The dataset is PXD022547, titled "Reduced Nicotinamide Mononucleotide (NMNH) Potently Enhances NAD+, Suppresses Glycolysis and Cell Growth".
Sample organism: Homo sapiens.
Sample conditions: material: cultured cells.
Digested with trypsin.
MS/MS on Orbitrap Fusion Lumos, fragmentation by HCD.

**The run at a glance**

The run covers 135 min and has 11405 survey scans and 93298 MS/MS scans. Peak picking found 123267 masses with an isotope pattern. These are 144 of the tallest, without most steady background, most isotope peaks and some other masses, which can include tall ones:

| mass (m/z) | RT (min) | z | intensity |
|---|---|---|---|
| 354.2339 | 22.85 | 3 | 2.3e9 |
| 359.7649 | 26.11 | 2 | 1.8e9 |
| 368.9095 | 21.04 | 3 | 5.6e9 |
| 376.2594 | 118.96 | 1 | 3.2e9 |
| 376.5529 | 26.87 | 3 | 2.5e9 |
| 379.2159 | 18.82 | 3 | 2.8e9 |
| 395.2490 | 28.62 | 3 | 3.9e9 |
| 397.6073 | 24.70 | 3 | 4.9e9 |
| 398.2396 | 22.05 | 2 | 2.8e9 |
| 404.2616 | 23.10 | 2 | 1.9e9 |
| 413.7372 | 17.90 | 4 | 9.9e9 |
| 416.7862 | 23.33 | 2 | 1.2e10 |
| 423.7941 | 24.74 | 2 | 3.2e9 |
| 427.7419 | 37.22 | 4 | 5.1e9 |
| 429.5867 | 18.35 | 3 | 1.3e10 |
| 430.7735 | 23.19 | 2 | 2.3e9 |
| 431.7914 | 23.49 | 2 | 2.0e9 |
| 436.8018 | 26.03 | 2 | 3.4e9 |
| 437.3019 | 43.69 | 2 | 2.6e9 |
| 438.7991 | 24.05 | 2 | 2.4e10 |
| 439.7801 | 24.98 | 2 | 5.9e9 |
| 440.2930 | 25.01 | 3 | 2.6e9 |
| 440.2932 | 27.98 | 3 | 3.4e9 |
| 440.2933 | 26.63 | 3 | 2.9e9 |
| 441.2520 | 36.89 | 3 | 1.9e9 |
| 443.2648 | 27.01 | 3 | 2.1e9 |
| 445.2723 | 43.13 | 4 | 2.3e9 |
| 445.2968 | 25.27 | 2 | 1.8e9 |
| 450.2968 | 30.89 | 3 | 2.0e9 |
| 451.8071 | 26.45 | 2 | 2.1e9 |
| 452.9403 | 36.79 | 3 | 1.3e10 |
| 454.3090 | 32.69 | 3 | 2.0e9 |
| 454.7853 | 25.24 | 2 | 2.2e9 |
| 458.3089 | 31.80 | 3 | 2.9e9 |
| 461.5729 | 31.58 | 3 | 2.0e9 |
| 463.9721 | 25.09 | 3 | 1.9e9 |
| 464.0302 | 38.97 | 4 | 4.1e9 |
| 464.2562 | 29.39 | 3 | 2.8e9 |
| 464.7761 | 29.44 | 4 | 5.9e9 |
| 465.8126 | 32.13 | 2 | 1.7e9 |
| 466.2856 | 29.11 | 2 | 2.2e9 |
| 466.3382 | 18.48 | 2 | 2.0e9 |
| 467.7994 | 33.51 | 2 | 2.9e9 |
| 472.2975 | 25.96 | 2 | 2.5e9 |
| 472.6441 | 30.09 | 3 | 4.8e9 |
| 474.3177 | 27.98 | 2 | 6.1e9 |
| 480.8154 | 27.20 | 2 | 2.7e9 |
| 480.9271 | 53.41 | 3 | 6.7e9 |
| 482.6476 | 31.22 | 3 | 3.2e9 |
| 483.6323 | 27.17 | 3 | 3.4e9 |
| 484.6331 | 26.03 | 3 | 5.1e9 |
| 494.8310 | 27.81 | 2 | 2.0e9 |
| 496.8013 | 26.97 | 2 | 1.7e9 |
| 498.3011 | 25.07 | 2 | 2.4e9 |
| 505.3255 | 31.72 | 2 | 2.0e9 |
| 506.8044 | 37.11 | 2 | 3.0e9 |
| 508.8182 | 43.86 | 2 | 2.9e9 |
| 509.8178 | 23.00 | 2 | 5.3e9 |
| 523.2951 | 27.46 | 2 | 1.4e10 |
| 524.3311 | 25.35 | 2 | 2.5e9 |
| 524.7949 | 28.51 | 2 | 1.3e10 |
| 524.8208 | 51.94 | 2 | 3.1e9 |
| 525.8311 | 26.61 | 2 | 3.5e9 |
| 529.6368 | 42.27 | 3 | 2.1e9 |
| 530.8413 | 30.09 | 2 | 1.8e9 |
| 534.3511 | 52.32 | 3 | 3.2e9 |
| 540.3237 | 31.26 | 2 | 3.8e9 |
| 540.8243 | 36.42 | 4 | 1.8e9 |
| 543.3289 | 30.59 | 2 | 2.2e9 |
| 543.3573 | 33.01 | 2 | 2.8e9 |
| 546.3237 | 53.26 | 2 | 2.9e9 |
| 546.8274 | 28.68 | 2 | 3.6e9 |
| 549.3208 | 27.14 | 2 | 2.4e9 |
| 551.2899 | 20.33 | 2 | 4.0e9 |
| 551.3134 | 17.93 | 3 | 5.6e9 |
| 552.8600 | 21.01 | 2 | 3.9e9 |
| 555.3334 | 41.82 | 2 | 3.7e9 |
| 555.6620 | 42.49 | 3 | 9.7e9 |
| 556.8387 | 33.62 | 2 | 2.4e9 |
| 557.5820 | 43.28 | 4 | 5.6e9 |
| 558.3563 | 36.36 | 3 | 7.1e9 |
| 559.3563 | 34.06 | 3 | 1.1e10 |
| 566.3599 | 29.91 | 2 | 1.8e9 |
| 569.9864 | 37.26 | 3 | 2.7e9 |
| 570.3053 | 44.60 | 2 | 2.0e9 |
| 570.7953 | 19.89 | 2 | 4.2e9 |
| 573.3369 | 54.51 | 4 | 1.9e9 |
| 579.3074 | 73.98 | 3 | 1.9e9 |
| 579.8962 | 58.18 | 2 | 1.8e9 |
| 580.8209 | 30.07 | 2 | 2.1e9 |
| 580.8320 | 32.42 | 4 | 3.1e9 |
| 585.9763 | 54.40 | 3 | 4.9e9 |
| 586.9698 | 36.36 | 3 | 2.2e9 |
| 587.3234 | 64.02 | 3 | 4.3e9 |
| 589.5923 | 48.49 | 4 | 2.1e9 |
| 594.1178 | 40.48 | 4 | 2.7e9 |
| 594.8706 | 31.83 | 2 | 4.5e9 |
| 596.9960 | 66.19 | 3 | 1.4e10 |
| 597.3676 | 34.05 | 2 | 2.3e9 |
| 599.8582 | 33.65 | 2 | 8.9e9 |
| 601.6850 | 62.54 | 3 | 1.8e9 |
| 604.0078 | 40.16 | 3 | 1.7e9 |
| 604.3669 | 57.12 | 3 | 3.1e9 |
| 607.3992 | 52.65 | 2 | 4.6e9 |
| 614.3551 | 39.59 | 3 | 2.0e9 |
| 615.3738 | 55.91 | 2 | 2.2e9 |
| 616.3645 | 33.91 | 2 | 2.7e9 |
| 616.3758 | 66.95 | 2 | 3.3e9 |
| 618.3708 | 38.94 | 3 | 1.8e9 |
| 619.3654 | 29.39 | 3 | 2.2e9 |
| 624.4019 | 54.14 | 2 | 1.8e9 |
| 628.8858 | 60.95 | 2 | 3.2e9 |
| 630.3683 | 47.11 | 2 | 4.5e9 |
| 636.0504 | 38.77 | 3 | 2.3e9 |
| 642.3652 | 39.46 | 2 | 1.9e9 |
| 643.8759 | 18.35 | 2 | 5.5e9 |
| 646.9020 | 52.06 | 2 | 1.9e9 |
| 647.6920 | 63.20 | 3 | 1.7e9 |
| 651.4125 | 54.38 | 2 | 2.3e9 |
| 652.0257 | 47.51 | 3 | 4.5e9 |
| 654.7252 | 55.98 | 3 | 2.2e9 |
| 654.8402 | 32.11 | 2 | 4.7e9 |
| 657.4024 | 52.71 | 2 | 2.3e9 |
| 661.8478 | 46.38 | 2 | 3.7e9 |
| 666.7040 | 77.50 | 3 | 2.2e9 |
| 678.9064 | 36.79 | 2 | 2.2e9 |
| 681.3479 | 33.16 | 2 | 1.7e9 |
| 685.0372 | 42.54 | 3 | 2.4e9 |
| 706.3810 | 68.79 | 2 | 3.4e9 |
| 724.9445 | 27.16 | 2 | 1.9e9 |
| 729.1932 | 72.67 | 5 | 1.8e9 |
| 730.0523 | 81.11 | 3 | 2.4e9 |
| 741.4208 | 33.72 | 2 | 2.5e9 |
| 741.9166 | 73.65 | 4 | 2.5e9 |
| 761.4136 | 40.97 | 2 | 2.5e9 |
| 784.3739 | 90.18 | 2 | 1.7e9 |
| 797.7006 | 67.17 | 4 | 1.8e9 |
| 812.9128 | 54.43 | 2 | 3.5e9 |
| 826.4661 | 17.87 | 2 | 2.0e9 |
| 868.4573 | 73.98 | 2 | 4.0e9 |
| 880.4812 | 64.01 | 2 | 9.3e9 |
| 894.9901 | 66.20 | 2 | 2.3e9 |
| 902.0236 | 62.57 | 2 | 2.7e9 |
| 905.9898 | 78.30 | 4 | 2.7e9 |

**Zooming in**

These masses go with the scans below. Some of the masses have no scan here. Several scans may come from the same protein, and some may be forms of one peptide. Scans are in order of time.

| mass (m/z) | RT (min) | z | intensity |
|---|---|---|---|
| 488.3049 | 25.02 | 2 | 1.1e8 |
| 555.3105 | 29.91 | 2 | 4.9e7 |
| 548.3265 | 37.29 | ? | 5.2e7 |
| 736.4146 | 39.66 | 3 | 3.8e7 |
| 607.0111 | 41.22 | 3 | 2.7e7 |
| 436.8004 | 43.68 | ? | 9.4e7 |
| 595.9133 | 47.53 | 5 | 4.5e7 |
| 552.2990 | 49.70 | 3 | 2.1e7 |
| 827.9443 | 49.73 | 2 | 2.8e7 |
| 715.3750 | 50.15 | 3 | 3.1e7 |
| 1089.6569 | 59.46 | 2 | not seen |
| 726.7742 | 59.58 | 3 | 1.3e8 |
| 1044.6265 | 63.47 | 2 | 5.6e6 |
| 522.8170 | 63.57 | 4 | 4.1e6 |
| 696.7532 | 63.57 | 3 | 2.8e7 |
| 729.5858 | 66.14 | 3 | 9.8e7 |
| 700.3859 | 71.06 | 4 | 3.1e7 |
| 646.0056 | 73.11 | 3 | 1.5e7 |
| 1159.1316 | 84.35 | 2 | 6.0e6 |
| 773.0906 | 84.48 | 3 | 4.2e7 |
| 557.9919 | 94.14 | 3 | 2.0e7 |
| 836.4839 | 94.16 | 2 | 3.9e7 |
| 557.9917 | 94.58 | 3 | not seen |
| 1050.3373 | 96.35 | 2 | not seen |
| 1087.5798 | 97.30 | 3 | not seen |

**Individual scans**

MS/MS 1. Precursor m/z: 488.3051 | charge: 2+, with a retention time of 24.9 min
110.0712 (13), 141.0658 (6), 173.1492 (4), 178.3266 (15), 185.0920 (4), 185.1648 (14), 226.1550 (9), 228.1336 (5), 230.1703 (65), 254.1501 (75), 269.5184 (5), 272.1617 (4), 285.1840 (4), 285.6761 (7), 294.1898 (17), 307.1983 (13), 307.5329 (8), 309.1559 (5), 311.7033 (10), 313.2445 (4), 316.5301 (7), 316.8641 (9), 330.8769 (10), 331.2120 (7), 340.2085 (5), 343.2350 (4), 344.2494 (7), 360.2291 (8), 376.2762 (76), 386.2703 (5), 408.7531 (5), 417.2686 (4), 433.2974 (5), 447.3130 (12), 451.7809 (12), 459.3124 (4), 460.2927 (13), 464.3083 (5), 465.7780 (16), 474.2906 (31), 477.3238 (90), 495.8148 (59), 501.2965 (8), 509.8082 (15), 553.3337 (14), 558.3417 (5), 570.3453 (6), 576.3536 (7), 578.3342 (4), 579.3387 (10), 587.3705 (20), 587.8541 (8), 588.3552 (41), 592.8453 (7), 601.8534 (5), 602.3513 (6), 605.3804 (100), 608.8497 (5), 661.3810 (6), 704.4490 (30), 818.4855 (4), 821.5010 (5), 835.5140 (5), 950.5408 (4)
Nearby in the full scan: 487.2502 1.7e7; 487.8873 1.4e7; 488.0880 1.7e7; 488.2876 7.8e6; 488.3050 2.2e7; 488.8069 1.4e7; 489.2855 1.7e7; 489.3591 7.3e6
Peptide candidates: {"GTLVQTK(tmt)": "95%"}
Labelled peaks:
141.0658,b2-18
228.1336,int. VQ
230.1703,tag ion
254.1501,b3-18
272.1617,b3
376.2762,y1
459.3124,y2-18
460.2927,y2-17
477.3238,y2
587.3705,y3-18
588.3552,y3-17
605.3804,y3
704.4490,y4

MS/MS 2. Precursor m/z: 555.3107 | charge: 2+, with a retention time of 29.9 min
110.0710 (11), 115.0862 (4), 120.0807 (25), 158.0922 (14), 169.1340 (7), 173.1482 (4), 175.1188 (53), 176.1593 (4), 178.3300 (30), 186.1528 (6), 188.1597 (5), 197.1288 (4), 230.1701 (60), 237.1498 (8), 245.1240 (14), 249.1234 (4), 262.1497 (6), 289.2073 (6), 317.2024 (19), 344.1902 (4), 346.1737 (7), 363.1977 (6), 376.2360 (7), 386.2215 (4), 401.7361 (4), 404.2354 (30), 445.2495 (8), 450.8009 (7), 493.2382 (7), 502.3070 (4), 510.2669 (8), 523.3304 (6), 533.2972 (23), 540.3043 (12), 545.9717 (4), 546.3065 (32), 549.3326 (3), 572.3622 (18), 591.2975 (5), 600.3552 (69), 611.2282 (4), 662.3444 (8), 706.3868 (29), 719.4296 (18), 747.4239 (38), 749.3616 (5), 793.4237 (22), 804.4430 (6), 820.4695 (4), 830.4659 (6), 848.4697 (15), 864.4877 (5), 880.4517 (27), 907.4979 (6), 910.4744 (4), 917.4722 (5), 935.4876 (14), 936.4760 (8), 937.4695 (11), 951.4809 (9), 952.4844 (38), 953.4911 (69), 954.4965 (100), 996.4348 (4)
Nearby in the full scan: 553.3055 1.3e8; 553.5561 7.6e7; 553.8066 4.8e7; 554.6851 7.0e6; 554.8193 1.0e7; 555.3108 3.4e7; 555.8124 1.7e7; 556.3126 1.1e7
Peptide candidates: {"(tmt)-SSPVFTSR": "99%"}
Labelled peaks:
120.0807,immonium F
158.0922,y1-17
169.1340,int. PV-28
175.1188,y1
197.1288,int. PV
230.1701,tag ion
245.1240,y2-17
249.1234,int. FT
262.1497,y2
289.2073,a1
317.2024,b1
346.1737,y3-17
363.1977,y3
376.2360,a2
386.2215,b2-18
404.2354,b2
493.2382,y4-17
510.2669,y4
546.3065,parent-18^2
572.3622,a4
600.3552,b4
706.3868,y6
719.4296,a5
747.4239,b5
793.4237,y7
830.4659,b6-18
848.4697,b6

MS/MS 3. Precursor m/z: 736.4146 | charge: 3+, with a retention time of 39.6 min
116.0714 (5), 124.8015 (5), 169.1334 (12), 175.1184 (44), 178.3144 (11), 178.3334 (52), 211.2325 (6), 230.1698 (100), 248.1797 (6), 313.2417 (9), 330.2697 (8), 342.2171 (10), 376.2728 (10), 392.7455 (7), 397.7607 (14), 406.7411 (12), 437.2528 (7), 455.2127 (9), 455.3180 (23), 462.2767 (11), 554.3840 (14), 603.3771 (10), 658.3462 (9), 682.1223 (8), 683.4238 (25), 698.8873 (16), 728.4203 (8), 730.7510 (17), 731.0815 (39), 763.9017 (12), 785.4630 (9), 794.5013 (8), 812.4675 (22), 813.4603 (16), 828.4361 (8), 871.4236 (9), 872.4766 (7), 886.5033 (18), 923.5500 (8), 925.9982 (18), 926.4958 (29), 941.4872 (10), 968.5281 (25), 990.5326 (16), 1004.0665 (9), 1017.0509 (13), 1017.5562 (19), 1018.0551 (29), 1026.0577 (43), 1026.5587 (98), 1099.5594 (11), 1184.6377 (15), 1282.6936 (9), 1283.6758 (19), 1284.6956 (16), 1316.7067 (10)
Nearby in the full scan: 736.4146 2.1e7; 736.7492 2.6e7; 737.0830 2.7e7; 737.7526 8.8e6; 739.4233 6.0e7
Peptide candidates: {"K(tmt)PVEELTEEEK(tmt)YVR": "95%"}
Labelled peaks:
175.1184,y1
230.1698,tag ion
330.2697,a1
342.2171,b4^2
397.7607,y4^2
406.7411,b5^2
437.2528,y3
455.2127,int. PVEE
455.3180,b2
462.2767,y5^2
554.3840,b3
683.4238,b4
730.7510,parent-17^3
731.0815,parent-17^3 isotope
794.5013,y4
812.4675,b5
923.5500,y5
1017.0509,b13^2
1017.5562,b13^2 isotope
1018.0551,b13^2 2nd isotope
1282.6936,y8
1284.6956,b9

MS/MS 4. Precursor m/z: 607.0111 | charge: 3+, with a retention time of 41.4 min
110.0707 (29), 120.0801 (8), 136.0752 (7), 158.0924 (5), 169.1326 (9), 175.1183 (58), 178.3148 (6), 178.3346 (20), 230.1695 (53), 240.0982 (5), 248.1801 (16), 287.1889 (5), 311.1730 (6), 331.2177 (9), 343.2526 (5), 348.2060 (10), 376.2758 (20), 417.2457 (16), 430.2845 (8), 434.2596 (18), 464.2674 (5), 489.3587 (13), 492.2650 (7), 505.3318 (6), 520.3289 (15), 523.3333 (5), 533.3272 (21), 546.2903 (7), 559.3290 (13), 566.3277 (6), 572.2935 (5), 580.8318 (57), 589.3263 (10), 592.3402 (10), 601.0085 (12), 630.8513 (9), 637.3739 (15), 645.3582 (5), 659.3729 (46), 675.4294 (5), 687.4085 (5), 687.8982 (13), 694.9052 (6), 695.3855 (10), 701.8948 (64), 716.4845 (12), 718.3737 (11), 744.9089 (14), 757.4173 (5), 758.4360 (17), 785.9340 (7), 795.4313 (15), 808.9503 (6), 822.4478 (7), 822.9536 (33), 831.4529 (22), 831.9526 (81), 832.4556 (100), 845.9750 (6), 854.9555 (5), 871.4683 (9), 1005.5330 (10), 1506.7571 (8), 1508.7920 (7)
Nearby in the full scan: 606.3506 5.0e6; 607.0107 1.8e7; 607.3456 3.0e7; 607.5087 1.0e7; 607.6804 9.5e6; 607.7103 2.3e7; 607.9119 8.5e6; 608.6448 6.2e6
Peptide candidates: {"(tmt)-TVEEK(tmt)DLEIER": "99%"}
Labelled peaks:
158.0924,y1-17
175.1183,y1
230.1695,tag ion
331.2177,b1
417.2457,y3
430.2845,b2
546.2903,y4
559.3290,b3
566.3277,y7^2
580.8318,b6^2
601.0085,parent-18^3
630.8513,y8^2
637.3739,b7^2
659.3729,y5
701.8948,b8^2
744.9089,y10^2
758.4360,b9^2
822.9536,b10^2

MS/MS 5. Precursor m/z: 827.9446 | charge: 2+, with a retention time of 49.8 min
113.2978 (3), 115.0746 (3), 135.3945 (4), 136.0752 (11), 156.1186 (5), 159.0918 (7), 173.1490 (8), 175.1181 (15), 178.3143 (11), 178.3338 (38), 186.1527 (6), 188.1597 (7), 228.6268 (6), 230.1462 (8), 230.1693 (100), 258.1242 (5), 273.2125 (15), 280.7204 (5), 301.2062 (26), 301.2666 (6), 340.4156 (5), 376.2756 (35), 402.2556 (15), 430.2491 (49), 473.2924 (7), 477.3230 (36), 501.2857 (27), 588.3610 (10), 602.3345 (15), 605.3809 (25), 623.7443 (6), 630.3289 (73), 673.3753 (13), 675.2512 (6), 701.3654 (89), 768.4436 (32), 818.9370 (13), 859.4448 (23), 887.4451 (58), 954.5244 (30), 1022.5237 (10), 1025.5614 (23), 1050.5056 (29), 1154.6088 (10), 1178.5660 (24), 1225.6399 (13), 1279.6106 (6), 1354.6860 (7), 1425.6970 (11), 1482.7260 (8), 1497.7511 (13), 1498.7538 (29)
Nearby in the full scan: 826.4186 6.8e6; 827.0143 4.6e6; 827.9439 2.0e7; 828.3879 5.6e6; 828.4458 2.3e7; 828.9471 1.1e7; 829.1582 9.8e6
Peptide candidates: {"(tmt)-AEAEAWYQTK(tmt)": "99%"}
Labelled peaks:
136.0752,immonium Y
159.0918,immonium W
230.1693,tag ion
258.1242,int. AW
273.2125,a1
301.2062,b1
376.2756,y1
402.2556,a2
430.2491,b2
473.2924,a3
477.3230,y2
501.2857,b3
602.3345,a4
605.3809,y3
630.3289,b4
673.3753,a5
701.3654,b5
768.4436,y4
818.9370,parent-18^2
859.4448,a6
887.4451,b6
954.5244,y5
1025.5614,y6
1050.5056,b7
1154.6088,y7
1178.5660,b8
1225.6399,y8
1279.6106,b9
1354.6860,y9

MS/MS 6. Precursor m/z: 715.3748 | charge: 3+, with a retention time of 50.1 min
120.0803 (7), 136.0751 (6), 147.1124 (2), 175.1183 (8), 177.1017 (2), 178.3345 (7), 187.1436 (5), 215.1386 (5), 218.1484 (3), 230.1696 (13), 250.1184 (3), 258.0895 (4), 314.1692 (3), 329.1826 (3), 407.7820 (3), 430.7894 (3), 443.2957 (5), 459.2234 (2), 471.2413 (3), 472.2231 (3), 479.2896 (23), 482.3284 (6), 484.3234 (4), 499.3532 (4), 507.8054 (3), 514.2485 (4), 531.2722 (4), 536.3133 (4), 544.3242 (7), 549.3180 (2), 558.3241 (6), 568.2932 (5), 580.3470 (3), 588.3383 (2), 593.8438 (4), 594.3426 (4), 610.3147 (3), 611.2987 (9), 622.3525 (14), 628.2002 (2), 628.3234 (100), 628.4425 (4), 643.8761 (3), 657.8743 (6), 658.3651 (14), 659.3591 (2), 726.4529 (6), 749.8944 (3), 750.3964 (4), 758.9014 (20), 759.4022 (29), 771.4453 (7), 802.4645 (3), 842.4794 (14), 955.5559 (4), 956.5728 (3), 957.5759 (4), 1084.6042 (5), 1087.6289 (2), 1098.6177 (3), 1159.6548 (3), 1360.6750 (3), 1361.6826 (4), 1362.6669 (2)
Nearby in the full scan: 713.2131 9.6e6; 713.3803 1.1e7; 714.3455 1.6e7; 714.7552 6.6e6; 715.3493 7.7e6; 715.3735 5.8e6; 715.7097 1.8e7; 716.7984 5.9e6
Peptide candidates: {"(tmt)-LRPFVDGTAGASDPPC(cam)VR": "99%"}
Labelled peaks:
120.0803,immonium F
175.1183,y1
230.1696,tag ion
258.0895,int. PC(cam)
459.2234,int. PFVD
479.2896,b6^2
482.3284,b2-17
499.3532,b2
507.8054,b7^2
514.2485,y4-17
531.2722,y4
549.3180,b8-18^2
558.3241,b8^2
593.8438,b9^2
594.3426,b9^2 isotope
611.2987,y5-17
622.3525,b10^2
628.3234,y5
657.8743,b11^2
726.4529,b4-17
749.8944,b13-18^2
750.3964,b13-17^2
758.9014,b13^2
759.4022,b13^2 isotope
957.5759,b6
1098.6177,b8-17

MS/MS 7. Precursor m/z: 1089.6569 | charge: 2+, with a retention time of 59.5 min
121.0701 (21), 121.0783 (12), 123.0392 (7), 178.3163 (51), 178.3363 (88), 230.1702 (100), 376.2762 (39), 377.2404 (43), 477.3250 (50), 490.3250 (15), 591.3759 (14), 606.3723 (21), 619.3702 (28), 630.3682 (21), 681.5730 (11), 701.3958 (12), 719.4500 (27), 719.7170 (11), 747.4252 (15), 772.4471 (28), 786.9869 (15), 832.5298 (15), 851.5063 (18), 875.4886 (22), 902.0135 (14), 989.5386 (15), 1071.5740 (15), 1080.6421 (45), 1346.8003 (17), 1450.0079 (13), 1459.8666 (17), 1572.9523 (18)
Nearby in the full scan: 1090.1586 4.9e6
Peptide candidates: {"(tmt)-FLEQQNK(tmt)LLETK(tmt)": "99%"}
Labelled peaks:
230.1702,tag ion
376.2762,y1
377.2404,b1
477.3250,y2
490.3250,b2
591.3759,a3
606.3723,y3
619.3702,b3
719.4500,y4
747.4252,b4
786.9869,b9^2
832.5298,y5
851.5063,b10^2
875.4886,b5
902.0135,b11^2
989.5386,b6
1080.6421,parent-18^2
1346.8003,b7
1459.8666,b8
1572.9523,b9

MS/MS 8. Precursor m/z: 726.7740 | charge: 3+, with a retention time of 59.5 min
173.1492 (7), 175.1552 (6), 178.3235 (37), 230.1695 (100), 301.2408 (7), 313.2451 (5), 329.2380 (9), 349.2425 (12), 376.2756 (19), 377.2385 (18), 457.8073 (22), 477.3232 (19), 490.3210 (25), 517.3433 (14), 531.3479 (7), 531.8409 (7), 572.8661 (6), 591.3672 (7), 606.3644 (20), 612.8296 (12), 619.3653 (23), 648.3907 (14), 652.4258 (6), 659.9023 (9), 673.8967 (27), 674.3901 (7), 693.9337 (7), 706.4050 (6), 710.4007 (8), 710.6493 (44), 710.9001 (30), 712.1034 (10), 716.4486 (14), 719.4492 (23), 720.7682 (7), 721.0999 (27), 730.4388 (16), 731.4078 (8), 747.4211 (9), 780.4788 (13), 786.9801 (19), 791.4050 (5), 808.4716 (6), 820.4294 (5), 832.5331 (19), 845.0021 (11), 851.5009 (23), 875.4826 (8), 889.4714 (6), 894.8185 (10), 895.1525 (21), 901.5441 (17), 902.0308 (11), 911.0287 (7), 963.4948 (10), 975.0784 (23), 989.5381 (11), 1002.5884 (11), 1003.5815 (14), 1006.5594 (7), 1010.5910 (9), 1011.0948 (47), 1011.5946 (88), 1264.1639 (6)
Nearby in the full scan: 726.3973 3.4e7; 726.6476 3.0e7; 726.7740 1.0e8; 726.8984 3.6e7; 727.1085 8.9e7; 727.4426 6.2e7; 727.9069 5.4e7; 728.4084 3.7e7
Same neutral mass as scan 7, in a different charge state and at about the same time. The peaks in common include that scan's b9^2, b10^2, b11^2, y1, y2, y3, y4 and y5.
Peptide candidates: {"(tmt)-FLEQQNK(tmt)LLETK(tmt)": "99%"}
Labelled peaks:
230.1695,tag ion
349.2425,a1
376.2756,y1
377.2385,b1
477.3232,y2
490.3210,b2
591.3672,a3
606.3644,y3
619.3653,b3
652.4258,y7^2
673.8967,b7^2
716.4486,y8^2
719.4492,y4
720.7682,parent-18^3
721.0999,parent-17^3
730.4388,b8^2
747.4211,b4
780.4788,y9^2
786.9801,b9^2
832.5331,y5
845.0021,y10^2
851.5009,b10^2
875.4826,b5
901.5441,y11^2
902.0308,b11^2

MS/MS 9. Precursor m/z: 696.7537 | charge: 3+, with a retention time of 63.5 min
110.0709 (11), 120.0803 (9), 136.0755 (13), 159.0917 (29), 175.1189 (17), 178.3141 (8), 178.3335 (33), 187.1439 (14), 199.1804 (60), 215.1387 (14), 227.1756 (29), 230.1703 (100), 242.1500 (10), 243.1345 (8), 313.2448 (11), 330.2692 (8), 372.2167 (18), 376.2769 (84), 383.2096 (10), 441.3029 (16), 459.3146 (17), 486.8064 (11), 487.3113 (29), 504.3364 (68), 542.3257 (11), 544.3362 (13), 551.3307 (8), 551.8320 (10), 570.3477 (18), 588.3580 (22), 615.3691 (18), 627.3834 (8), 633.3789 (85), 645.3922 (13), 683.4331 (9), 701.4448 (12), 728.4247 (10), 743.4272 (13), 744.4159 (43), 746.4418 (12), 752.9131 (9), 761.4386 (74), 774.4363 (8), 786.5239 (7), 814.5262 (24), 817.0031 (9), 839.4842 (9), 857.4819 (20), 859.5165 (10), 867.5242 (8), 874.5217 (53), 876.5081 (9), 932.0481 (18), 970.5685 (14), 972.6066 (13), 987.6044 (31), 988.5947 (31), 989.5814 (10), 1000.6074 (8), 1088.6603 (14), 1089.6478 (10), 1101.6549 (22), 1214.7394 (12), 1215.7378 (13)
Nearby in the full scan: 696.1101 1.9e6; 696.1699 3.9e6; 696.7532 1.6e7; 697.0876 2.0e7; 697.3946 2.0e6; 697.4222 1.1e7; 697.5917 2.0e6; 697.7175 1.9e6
Peptide candidates: {"LLETK(tmt)WTLLQEQK(tmt)": "99%"}
Labelled peaks:
159.0917,immonium W
187.1439,int. TL-28
199.1804,a2
215.1387,int. TL
227.1756,b2
230.1703,tag ion
242.1500,int. LQ
243.1345,int. LE
372.2167,y4-18^2
376.2769,y1
441.3029,int. TK(tmt)-18
459.3146,int. TK(tmt)
487.3113,y2-17
504.3364,y2
542.3257,b7-18^2
551.3307,b7^2
551.8320,b7^2 isotope
570.3477,int. ETK(tmt)-18
588.3580,int. ETK(tmt)
615.3691,y3-18
627.3834,int. TK(tmt)W-18
633.3789,y3
645.3922,int. TK(tmt)W
701.4448,int. LETK(tmt)
743.4272,y4-18
744.4159,y4-17
746.4418,int. TK(tmt)WT
761.4386,y4
774.4363,int. ETK(tmt)W
814.5262,b5
874.5217,y5
972.6066,a6
987.6044,y6
1000.6074,b6
1088.6603,y7
1101.6549,b7
1214.7394,b8
1215.7378,b8 isotope

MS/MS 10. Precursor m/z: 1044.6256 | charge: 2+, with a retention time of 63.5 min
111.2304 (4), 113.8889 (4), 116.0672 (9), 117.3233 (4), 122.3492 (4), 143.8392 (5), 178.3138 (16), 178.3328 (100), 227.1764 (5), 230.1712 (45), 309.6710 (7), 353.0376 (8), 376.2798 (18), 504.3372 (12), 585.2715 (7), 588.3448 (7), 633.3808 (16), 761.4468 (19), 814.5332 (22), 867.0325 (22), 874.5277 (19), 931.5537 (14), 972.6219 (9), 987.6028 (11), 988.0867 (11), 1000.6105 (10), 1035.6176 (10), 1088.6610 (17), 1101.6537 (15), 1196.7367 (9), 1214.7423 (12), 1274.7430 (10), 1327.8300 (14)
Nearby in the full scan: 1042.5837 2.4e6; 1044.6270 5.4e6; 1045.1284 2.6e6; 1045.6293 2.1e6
Same neutral mass as scan 9, at another charge and at about the same time. The peaks in common include scan 9's b8, y1, y2, y3, y4, y5, y6 and y7.
Peptide candidates: {"LLETK(tmt)WTLLQEQK(tmt)": "99%"}
Labelled peaks:
227.1764,b2
230.1712,tag ion
376.2798,y1
504.3372,y2
633.3808,y3
761.4468,y4
814.5332,b5
867.0325,y10^2
874.5277,y5
931.5537,y11^2
972.6219,a6
987.6028,y6
988.0867,y12^2
1000.6105,b6
1035.6176,parent-18^2
1088.6610,y7
1101.6537,b7
1196.7367,b8-18
1214.7423,b8
1274.7430,y8
1327.8300,b9

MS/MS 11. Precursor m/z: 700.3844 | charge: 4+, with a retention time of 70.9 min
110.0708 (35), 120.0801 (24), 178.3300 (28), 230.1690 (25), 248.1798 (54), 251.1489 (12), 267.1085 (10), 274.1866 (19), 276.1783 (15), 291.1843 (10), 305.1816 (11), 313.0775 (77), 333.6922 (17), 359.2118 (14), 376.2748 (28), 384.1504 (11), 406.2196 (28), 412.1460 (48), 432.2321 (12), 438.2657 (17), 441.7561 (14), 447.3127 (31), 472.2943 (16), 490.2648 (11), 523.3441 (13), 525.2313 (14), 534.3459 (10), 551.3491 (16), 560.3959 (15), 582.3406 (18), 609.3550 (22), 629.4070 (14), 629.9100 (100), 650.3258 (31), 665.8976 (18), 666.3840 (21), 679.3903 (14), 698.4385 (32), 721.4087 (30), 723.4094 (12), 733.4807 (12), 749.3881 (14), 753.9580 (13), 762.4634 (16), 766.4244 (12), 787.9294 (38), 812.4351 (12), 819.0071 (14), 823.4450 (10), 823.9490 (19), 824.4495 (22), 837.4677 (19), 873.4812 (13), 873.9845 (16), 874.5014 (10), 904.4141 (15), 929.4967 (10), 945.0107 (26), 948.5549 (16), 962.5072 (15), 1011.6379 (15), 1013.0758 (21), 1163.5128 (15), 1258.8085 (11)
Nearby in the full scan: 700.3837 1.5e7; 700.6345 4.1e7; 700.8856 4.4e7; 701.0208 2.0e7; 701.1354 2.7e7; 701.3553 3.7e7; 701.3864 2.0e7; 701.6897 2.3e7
Peptide candidates: {"(tmt)-ELHGPFSQVEDLERVEGITGK(tmt)": "99%"}
Labelled peaks:
110.0708,immonium H
120.0801,immonium F
230.1690,tag ion
305.1816,b3^2
333.6922,b4^2
359.2118,b1
376.2748,y1
472.2943,b2
490.2648,b7-18^2
534.3459,y3
609.3550,b3
665.8976,y10^2
723.4094,y11^2
787.9294,y12^2
837.4677,y13^2
945.0107,y15^2

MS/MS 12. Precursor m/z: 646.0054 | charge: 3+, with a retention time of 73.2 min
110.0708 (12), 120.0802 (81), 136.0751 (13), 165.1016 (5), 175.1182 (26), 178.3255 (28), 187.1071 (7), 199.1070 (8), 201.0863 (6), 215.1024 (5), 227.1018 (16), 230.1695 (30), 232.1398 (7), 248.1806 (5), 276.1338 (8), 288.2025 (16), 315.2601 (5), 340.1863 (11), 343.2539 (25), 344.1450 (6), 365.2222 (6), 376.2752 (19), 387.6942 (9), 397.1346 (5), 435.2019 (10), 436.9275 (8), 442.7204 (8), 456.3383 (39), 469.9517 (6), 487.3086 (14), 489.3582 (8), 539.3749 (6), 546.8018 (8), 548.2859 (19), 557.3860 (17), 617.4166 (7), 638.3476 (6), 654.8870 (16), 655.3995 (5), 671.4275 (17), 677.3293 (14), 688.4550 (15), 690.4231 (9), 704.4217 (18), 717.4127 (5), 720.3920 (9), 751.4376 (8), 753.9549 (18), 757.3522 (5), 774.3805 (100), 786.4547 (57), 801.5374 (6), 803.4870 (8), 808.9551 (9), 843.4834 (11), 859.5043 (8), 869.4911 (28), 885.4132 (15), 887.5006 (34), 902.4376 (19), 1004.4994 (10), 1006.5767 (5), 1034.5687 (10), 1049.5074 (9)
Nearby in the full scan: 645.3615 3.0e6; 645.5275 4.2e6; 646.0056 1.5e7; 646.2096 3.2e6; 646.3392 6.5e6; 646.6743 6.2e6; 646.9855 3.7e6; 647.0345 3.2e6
Peptide candidates: {"(tmt)-LITNDTFQPEIMER": "99%"}
Labelled peaks:
120.0802,immonium F
175.1182,y1
199.1070,int. PE-28
227.1018,int. PE
230.1695,tag ion
276.1338,int. FQ
315.2601,a1
340.1863,int. PEI
343.2539,b1
387.6942,y6^2
435.2019,y3
442.7204,y7-18^2
456.3383,b2
539.3749,b3-18
548.2859,y4
557.3860,b3
671.4275,b4
677.3293,y5
757.3522,y6-17
774.3805,y6
786.4547,b5
859.5043,a6
869.4911,b6-18
885.4132,y7-17
887.5006,b6
902.4376,y7
1006.5767,a7
1034.5687,b7
1049.5074,y8

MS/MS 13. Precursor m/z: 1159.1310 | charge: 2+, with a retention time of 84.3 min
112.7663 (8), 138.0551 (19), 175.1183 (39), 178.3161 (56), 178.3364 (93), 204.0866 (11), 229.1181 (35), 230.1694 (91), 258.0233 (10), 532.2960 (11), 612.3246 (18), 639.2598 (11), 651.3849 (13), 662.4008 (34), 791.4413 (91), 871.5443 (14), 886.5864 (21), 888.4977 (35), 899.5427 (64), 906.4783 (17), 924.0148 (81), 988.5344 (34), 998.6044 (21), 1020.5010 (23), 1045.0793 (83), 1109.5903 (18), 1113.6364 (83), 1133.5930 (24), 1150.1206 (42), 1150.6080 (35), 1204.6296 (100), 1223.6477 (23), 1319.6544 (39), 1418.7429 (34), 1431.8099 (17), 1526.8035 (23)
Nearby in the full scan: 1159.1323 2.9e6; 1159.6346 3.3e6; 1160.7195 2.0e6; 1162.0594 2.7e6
Peptide candidates: {"VELEAK(tmt)VDALNDEINFLR": "99%"}
Labelled peaks:
175.1183,y1
229.1181,b2
230.1694,tag ion
532.2960,y4-17
662.4008,y5
791.4413,y6
871.5443,a6
888.4977,y13^2
899.5427,b6
906.4783,y7
924.0148,y14^2
988.5344,y15^2
998.6044,b7
1020.5010,y8
1045.0793,y16^2
1109.5903,y17^2
1113.6364,b8
1133.5930,y9
1150.1206,parent-18^2
1150.6080,parent-17^2
1204.6296,y10
1319.6544,y11
1418.7429,y12
1526.8035,b12

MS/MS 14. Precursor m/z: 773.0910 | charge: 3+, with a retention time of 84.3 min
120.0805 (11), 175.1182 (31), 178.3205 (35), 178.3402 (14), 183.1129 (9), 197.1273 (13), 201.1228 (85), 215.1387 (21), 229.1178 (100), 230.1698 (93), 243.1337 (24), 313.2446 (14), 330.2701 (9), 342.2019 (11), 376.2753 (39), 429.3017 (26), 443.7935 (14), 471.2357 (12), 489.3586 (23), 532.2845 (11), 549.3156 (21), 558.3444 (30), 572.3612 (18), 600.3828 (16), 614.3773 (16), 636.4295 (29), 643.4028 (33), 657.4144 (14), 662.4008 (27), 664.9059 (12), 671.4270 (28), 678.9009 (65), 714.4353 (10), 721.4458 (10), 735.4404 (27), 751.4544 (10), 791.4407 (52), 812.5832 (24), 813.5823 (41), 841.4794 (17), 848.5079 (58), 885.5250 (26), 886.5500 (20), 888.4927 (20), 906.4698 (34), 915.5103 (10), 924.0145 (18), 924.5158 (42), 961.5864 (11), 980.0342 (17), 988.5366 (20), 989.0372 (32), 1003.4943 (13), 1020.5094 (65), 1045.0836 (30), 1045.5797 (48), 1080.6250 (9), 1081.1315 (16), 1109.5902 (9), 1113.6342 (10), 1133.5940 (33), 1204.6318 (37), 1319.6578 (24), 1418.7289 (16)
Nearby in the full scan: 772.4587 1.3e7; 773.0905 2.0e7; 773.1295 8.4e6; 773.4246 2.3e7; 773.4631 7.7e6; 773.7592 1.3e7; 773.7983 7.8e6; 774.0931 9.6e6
The same neutral mass as scan 13, in a different charge state and at about the same time. Recurring here: that scan's y10, y11, y12, y13^2, y14^2, y15^2, y16^2 and y17^2.
Peptide candidates: {"VELEAK(tmt)VDALNDEINFLR": "99%"}
Labelled peaks:
120.0805,immonium F
175.1182,y1
201.1228,a2
215.1387,int. EL-28
229.1178,b2
230.1698,tag ion
243.1337,int. EL
342.2019,b3
429.3017,int. AK(tmt)
532.2845,y4-17
549.3156,y4
558.3444,int. EAK(tmt)
572.3612,int. K(tmt)VD
657.4144,int. EAK(tmt)V
662.4008,y5
671.4270,int. LEAK(tmt)
791.4407,y6
888.4927,y13^2
906.4698,y7
924.0145,y14^2
988.5366,y15^2
989.0372,y15^2 isotope
1020.5094,y8
1045.0836,y16^2
1045.5797,y16^2 isotope
1109.5902,y17^2
1113.6342,b8
1133.5940,y9
1204.6318,y10
1319.6578,y11
1418.7289,y12

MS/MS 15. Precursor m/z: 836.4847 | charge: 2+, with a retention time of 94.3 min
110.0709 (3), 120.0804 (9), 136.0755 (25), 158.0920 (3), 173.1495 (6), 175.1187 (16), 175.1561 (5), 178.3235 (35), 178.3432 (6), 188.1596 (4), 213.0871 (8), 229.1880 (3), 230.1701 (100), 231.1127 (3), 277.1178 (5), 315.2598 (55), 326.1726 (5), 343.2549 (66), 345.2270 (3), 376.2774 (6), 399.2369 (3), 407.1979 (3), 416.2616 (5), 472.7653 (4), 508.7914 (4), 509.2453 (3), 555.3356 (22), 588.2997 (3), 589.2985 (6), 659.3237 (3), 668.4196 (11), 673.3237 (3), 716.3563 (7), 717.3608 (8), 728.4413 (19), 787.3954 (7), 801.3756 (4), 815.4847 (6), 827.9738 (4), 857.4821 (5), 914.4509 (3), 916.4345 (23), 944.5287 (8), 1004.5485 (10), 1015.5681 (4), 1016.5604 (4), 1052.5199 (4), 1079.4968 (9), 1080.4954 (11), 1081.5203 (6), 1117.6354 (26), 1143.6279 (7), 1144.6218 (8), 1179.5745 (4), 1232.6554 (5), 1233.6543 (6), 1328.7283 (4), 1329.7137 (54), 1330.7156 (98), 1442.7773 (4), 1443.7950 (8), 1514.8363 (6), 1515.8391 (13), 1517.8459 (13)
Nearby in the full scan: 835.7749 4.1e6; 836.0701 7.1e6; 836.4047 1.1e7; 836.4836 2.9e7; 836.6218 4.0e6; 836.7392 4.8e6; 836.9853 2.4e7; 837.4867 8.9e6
Peptide candidates: {"(tmt)-LPDIFEAQIAGLR": "99%"}
Labelled peaks:
120.0804,immonium F
158.0920,y1-17
175.1187,y1
213.0871,int. PD
230.1701,tag ion
277.1178,int. FE
315.2598,a1
326.1726,int. PDI
343.2549,b1
345.2270,y3
399.2369,y4-17
416.2616,y4
555.3356,b3
668.4196,b4
673.3237,int. PDIFEA
728.4413,y7
815.4847,b5
827.9738,parent-17^2
857.4821,y8
944.5287,b6
1004.5485,y9
1015.5681,b7
1117.6354,y10
1143.6279,b8
1144.6218,b8 isotope
1232.6554,y11
1233.6543,y11 isotope
1329.7137,y12

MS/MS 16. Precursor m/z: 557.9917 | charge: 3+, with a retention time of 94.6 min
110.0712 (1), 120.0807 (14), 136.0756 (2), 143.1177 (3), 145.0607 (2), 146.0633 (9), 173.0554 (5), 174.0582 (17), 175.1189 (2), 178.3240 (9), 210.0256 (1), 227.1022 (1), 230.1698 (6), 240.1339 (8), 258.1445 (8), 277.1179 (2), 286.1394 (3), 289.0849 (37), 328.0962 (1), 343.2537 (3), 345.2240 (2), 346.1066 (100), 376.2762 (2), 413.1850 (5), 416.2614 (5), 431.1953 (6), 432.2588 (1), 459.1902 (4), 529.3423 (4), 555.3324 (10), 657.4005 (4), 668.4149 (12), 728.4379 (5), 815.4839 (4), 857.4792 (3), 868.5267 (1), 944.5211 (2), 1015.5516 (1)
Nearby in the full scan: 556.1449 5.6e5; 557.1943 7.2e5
Same neutral mass as scan 15, at another charge and at about the same time. Recurring here: scan 15's b5, b6, b7, y1, y3, y4, y7 and y8.
Peptide candidates: {"(tmt)-LPDIFEAQIAGLR": "99%"}
Labelled peaks:
120.0807,immonium F
175.1189,y1
230.1698,tag ion
343.2537,b1
345.2240,y3
416.2614,y4
529.3423,y5
555.3324,b3
657.4005,y6
668.4149,b4
728.4379,y7
815.4839,b5
857.4792,y8
944.5211,b6
1015.5516,b7

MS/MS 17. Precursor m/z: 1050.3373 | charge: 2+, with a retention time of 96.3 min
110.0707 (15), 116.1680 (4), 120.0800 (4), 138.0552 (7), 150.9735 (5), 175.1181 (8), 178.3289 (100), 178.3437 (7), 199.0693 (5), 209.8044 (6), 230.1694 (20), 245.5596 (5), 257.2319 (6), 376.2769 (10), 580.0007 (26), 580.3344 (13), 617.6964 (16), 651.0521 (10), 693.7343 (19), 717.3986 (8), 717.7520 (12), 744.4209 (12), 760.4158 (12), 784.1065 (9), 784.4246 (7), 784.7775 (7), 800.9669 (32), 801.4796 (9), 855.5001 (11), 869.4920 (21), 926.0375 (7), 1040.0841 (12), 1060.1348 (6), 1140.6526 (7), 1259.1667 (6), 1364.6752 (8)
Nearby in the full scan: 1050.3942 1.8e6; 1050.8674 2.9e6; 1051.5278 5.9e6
Peptide candidates: unidentified

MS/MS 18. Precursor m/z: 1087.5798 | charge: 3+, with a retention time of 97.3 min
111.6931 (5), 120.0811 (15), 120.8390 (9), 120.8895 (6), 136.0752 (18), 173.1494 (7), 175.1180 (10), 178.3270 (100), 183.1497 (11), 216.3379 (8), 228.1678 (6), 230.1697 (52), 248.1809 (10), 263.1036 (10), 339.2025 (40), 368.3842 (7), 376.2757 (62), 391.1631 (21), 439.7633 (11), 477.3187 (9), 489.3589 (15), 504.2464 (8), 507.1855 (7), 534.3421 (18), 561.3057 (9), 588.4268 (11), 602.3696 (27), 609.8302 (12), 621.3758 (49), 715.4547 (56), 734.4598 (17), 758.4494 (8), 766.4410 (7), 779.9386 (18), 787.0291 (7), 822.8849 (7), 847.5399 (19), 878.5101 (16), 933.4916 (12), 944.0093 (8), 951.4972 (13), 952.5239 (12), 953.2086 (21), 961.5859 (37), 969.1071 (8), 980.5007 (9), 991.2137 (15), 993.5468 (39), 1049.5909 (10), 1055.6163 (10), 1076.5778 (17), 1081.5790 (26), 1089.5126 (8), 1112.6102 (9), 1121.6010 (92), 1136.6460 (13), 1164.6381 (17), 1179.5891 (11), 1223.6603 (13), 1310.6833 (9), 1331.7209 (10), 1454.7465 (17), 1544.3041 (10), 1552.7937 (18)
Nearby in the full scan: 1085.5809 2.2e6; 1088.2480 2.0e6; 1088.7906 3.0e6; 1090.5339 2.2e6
Peptide candidates: {"(tmt)-SATLLYDQPLQVFTGSSSSSDLISGTK(tmt)": "99%"}
Labelled peaks:
120.0811,immonium F
136.0752,immonium Y
230.1697,tag ion
339.2025,int. QPL
376.2757,y1
477.3187,y2
534.3421,y3
602.3696,b4
621.3758,y4
715.4547,b5
734.4598,y5
847.5399,y6
878.5101,b6
993.5468,b7
1049.5909,y8
1081.5790,parent-18^3
1121.6010,b8
1136.6460,y9
1223.6603,y10
1310.6833,y11
1331.7209,b10
1454.7465,y13

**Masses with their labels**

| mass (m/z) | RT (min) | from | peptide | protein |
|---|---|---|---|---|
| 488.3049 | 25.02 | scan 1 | GTLVQTK(tmt) | H1-4 (or a close relative) |
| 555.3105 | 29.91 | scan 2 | (tmt)-SSPVFTSR | KRT7 (or a close relative) |
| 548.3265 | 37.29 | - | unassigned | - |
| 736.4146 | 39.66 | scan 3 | K(tmt)PVEELTEEEK(tmt)YVR | MRPS7 |
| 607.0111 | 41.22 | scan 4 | (tmt)-TVEEK(tmt)DLEIER | KIF22 |
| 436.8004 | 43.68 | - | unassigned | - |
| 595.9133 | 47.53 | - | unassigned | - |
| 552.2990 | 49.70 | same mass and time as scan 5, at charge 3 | (tmt)-AEAEAWYQTK(tmt) | KRT7 (or a close relative) |
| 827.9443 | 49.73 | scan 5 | (tmt)-AEAEAWYQTK(tmt) | KRT7 (or a close relative) |
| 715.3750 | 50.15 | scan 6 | (tmt)-LRPFVDGTAGASDPPC(cam)VR | KIF22 |
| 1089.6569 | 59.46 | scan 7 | (tmt)-FLEQQNK(tmt)LLETK(tmt) | KRT7 (or a close relative) |
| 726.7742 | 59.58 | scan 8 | (tmt)-FLEQQNK(tmt)LLETK(tmt) | KRT7 (or a close relative) |
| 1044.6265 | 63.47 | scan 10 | LLETK(tmt)WTLLQEQK(tmt) | KRT7 (or a close relative) |
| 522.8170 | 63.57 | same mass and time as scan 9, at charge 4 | LLETK(tmt)WTLLQEQK(tmt) | KRT7 (or a close relative) |
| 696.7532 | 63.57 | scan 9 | LLETK(tmt)WTLLQEQK(tmt) | KRT7 (or a close relative) |
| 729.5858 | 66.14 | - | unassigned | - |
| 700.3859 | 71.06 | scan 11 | (tmt)-ELHGPFSQVEDLERVEGITGK(tmt) | KIF22 |
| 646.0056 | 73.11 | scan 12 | (tmt)-LITNDTFQPEIMER | ERBIN |
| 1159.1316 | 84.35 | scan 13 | VELEAK(tmt)VDALNDEINFLR | KRT7 (or a close relative) |
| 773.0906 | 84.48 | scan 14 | VELEAK(tmt)VDALNDEINFLR | KRT7 (or a close relative) |
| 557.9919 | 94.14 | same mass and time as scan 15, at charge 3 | (tmt)-LPDIFEAQIAGLR | KRT7 (or a close relative) |
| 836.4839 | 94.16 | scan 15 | (tmt)-LPDIFEAQIAGLR | KRT7 (or a close relative) |
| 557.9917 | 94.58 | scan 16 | (tmt)-LPDIFEAQIAGLR | KRT7 (or a close relative) |
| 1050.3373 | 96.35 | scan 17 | unassigned | - |
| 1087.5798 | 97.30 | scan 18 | (tmt)-SATLLYDQPLQVFTGSSSSSDLISGTK(tmt) | ERBIN |

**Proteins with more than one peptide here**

- Scans 2, 5, 7, 8, 9, 10, 13, 14, 15 and 16: 6 peptides of Keratin, type II cytoskeletal 7 (KRT7, P08729). These scans cover residues 6-13, 111-130, 137-149, 209-226 and 277-286 of its 469 residues. 2 of the peptides could also come from a close relative.
- Scans 4, 6 and 11: 3 peptides of Kinesin-like protein KIF22 (KIF22, Q14807). These scans cover residues 50-67, 474-484 and 623-643 of its 665 residues.
- Scans 12 and 18: 2 peptides of Erbin (ERBIN, Q96RT1). These scans cover residues 770-783 and 915-941 of its 1412 residues.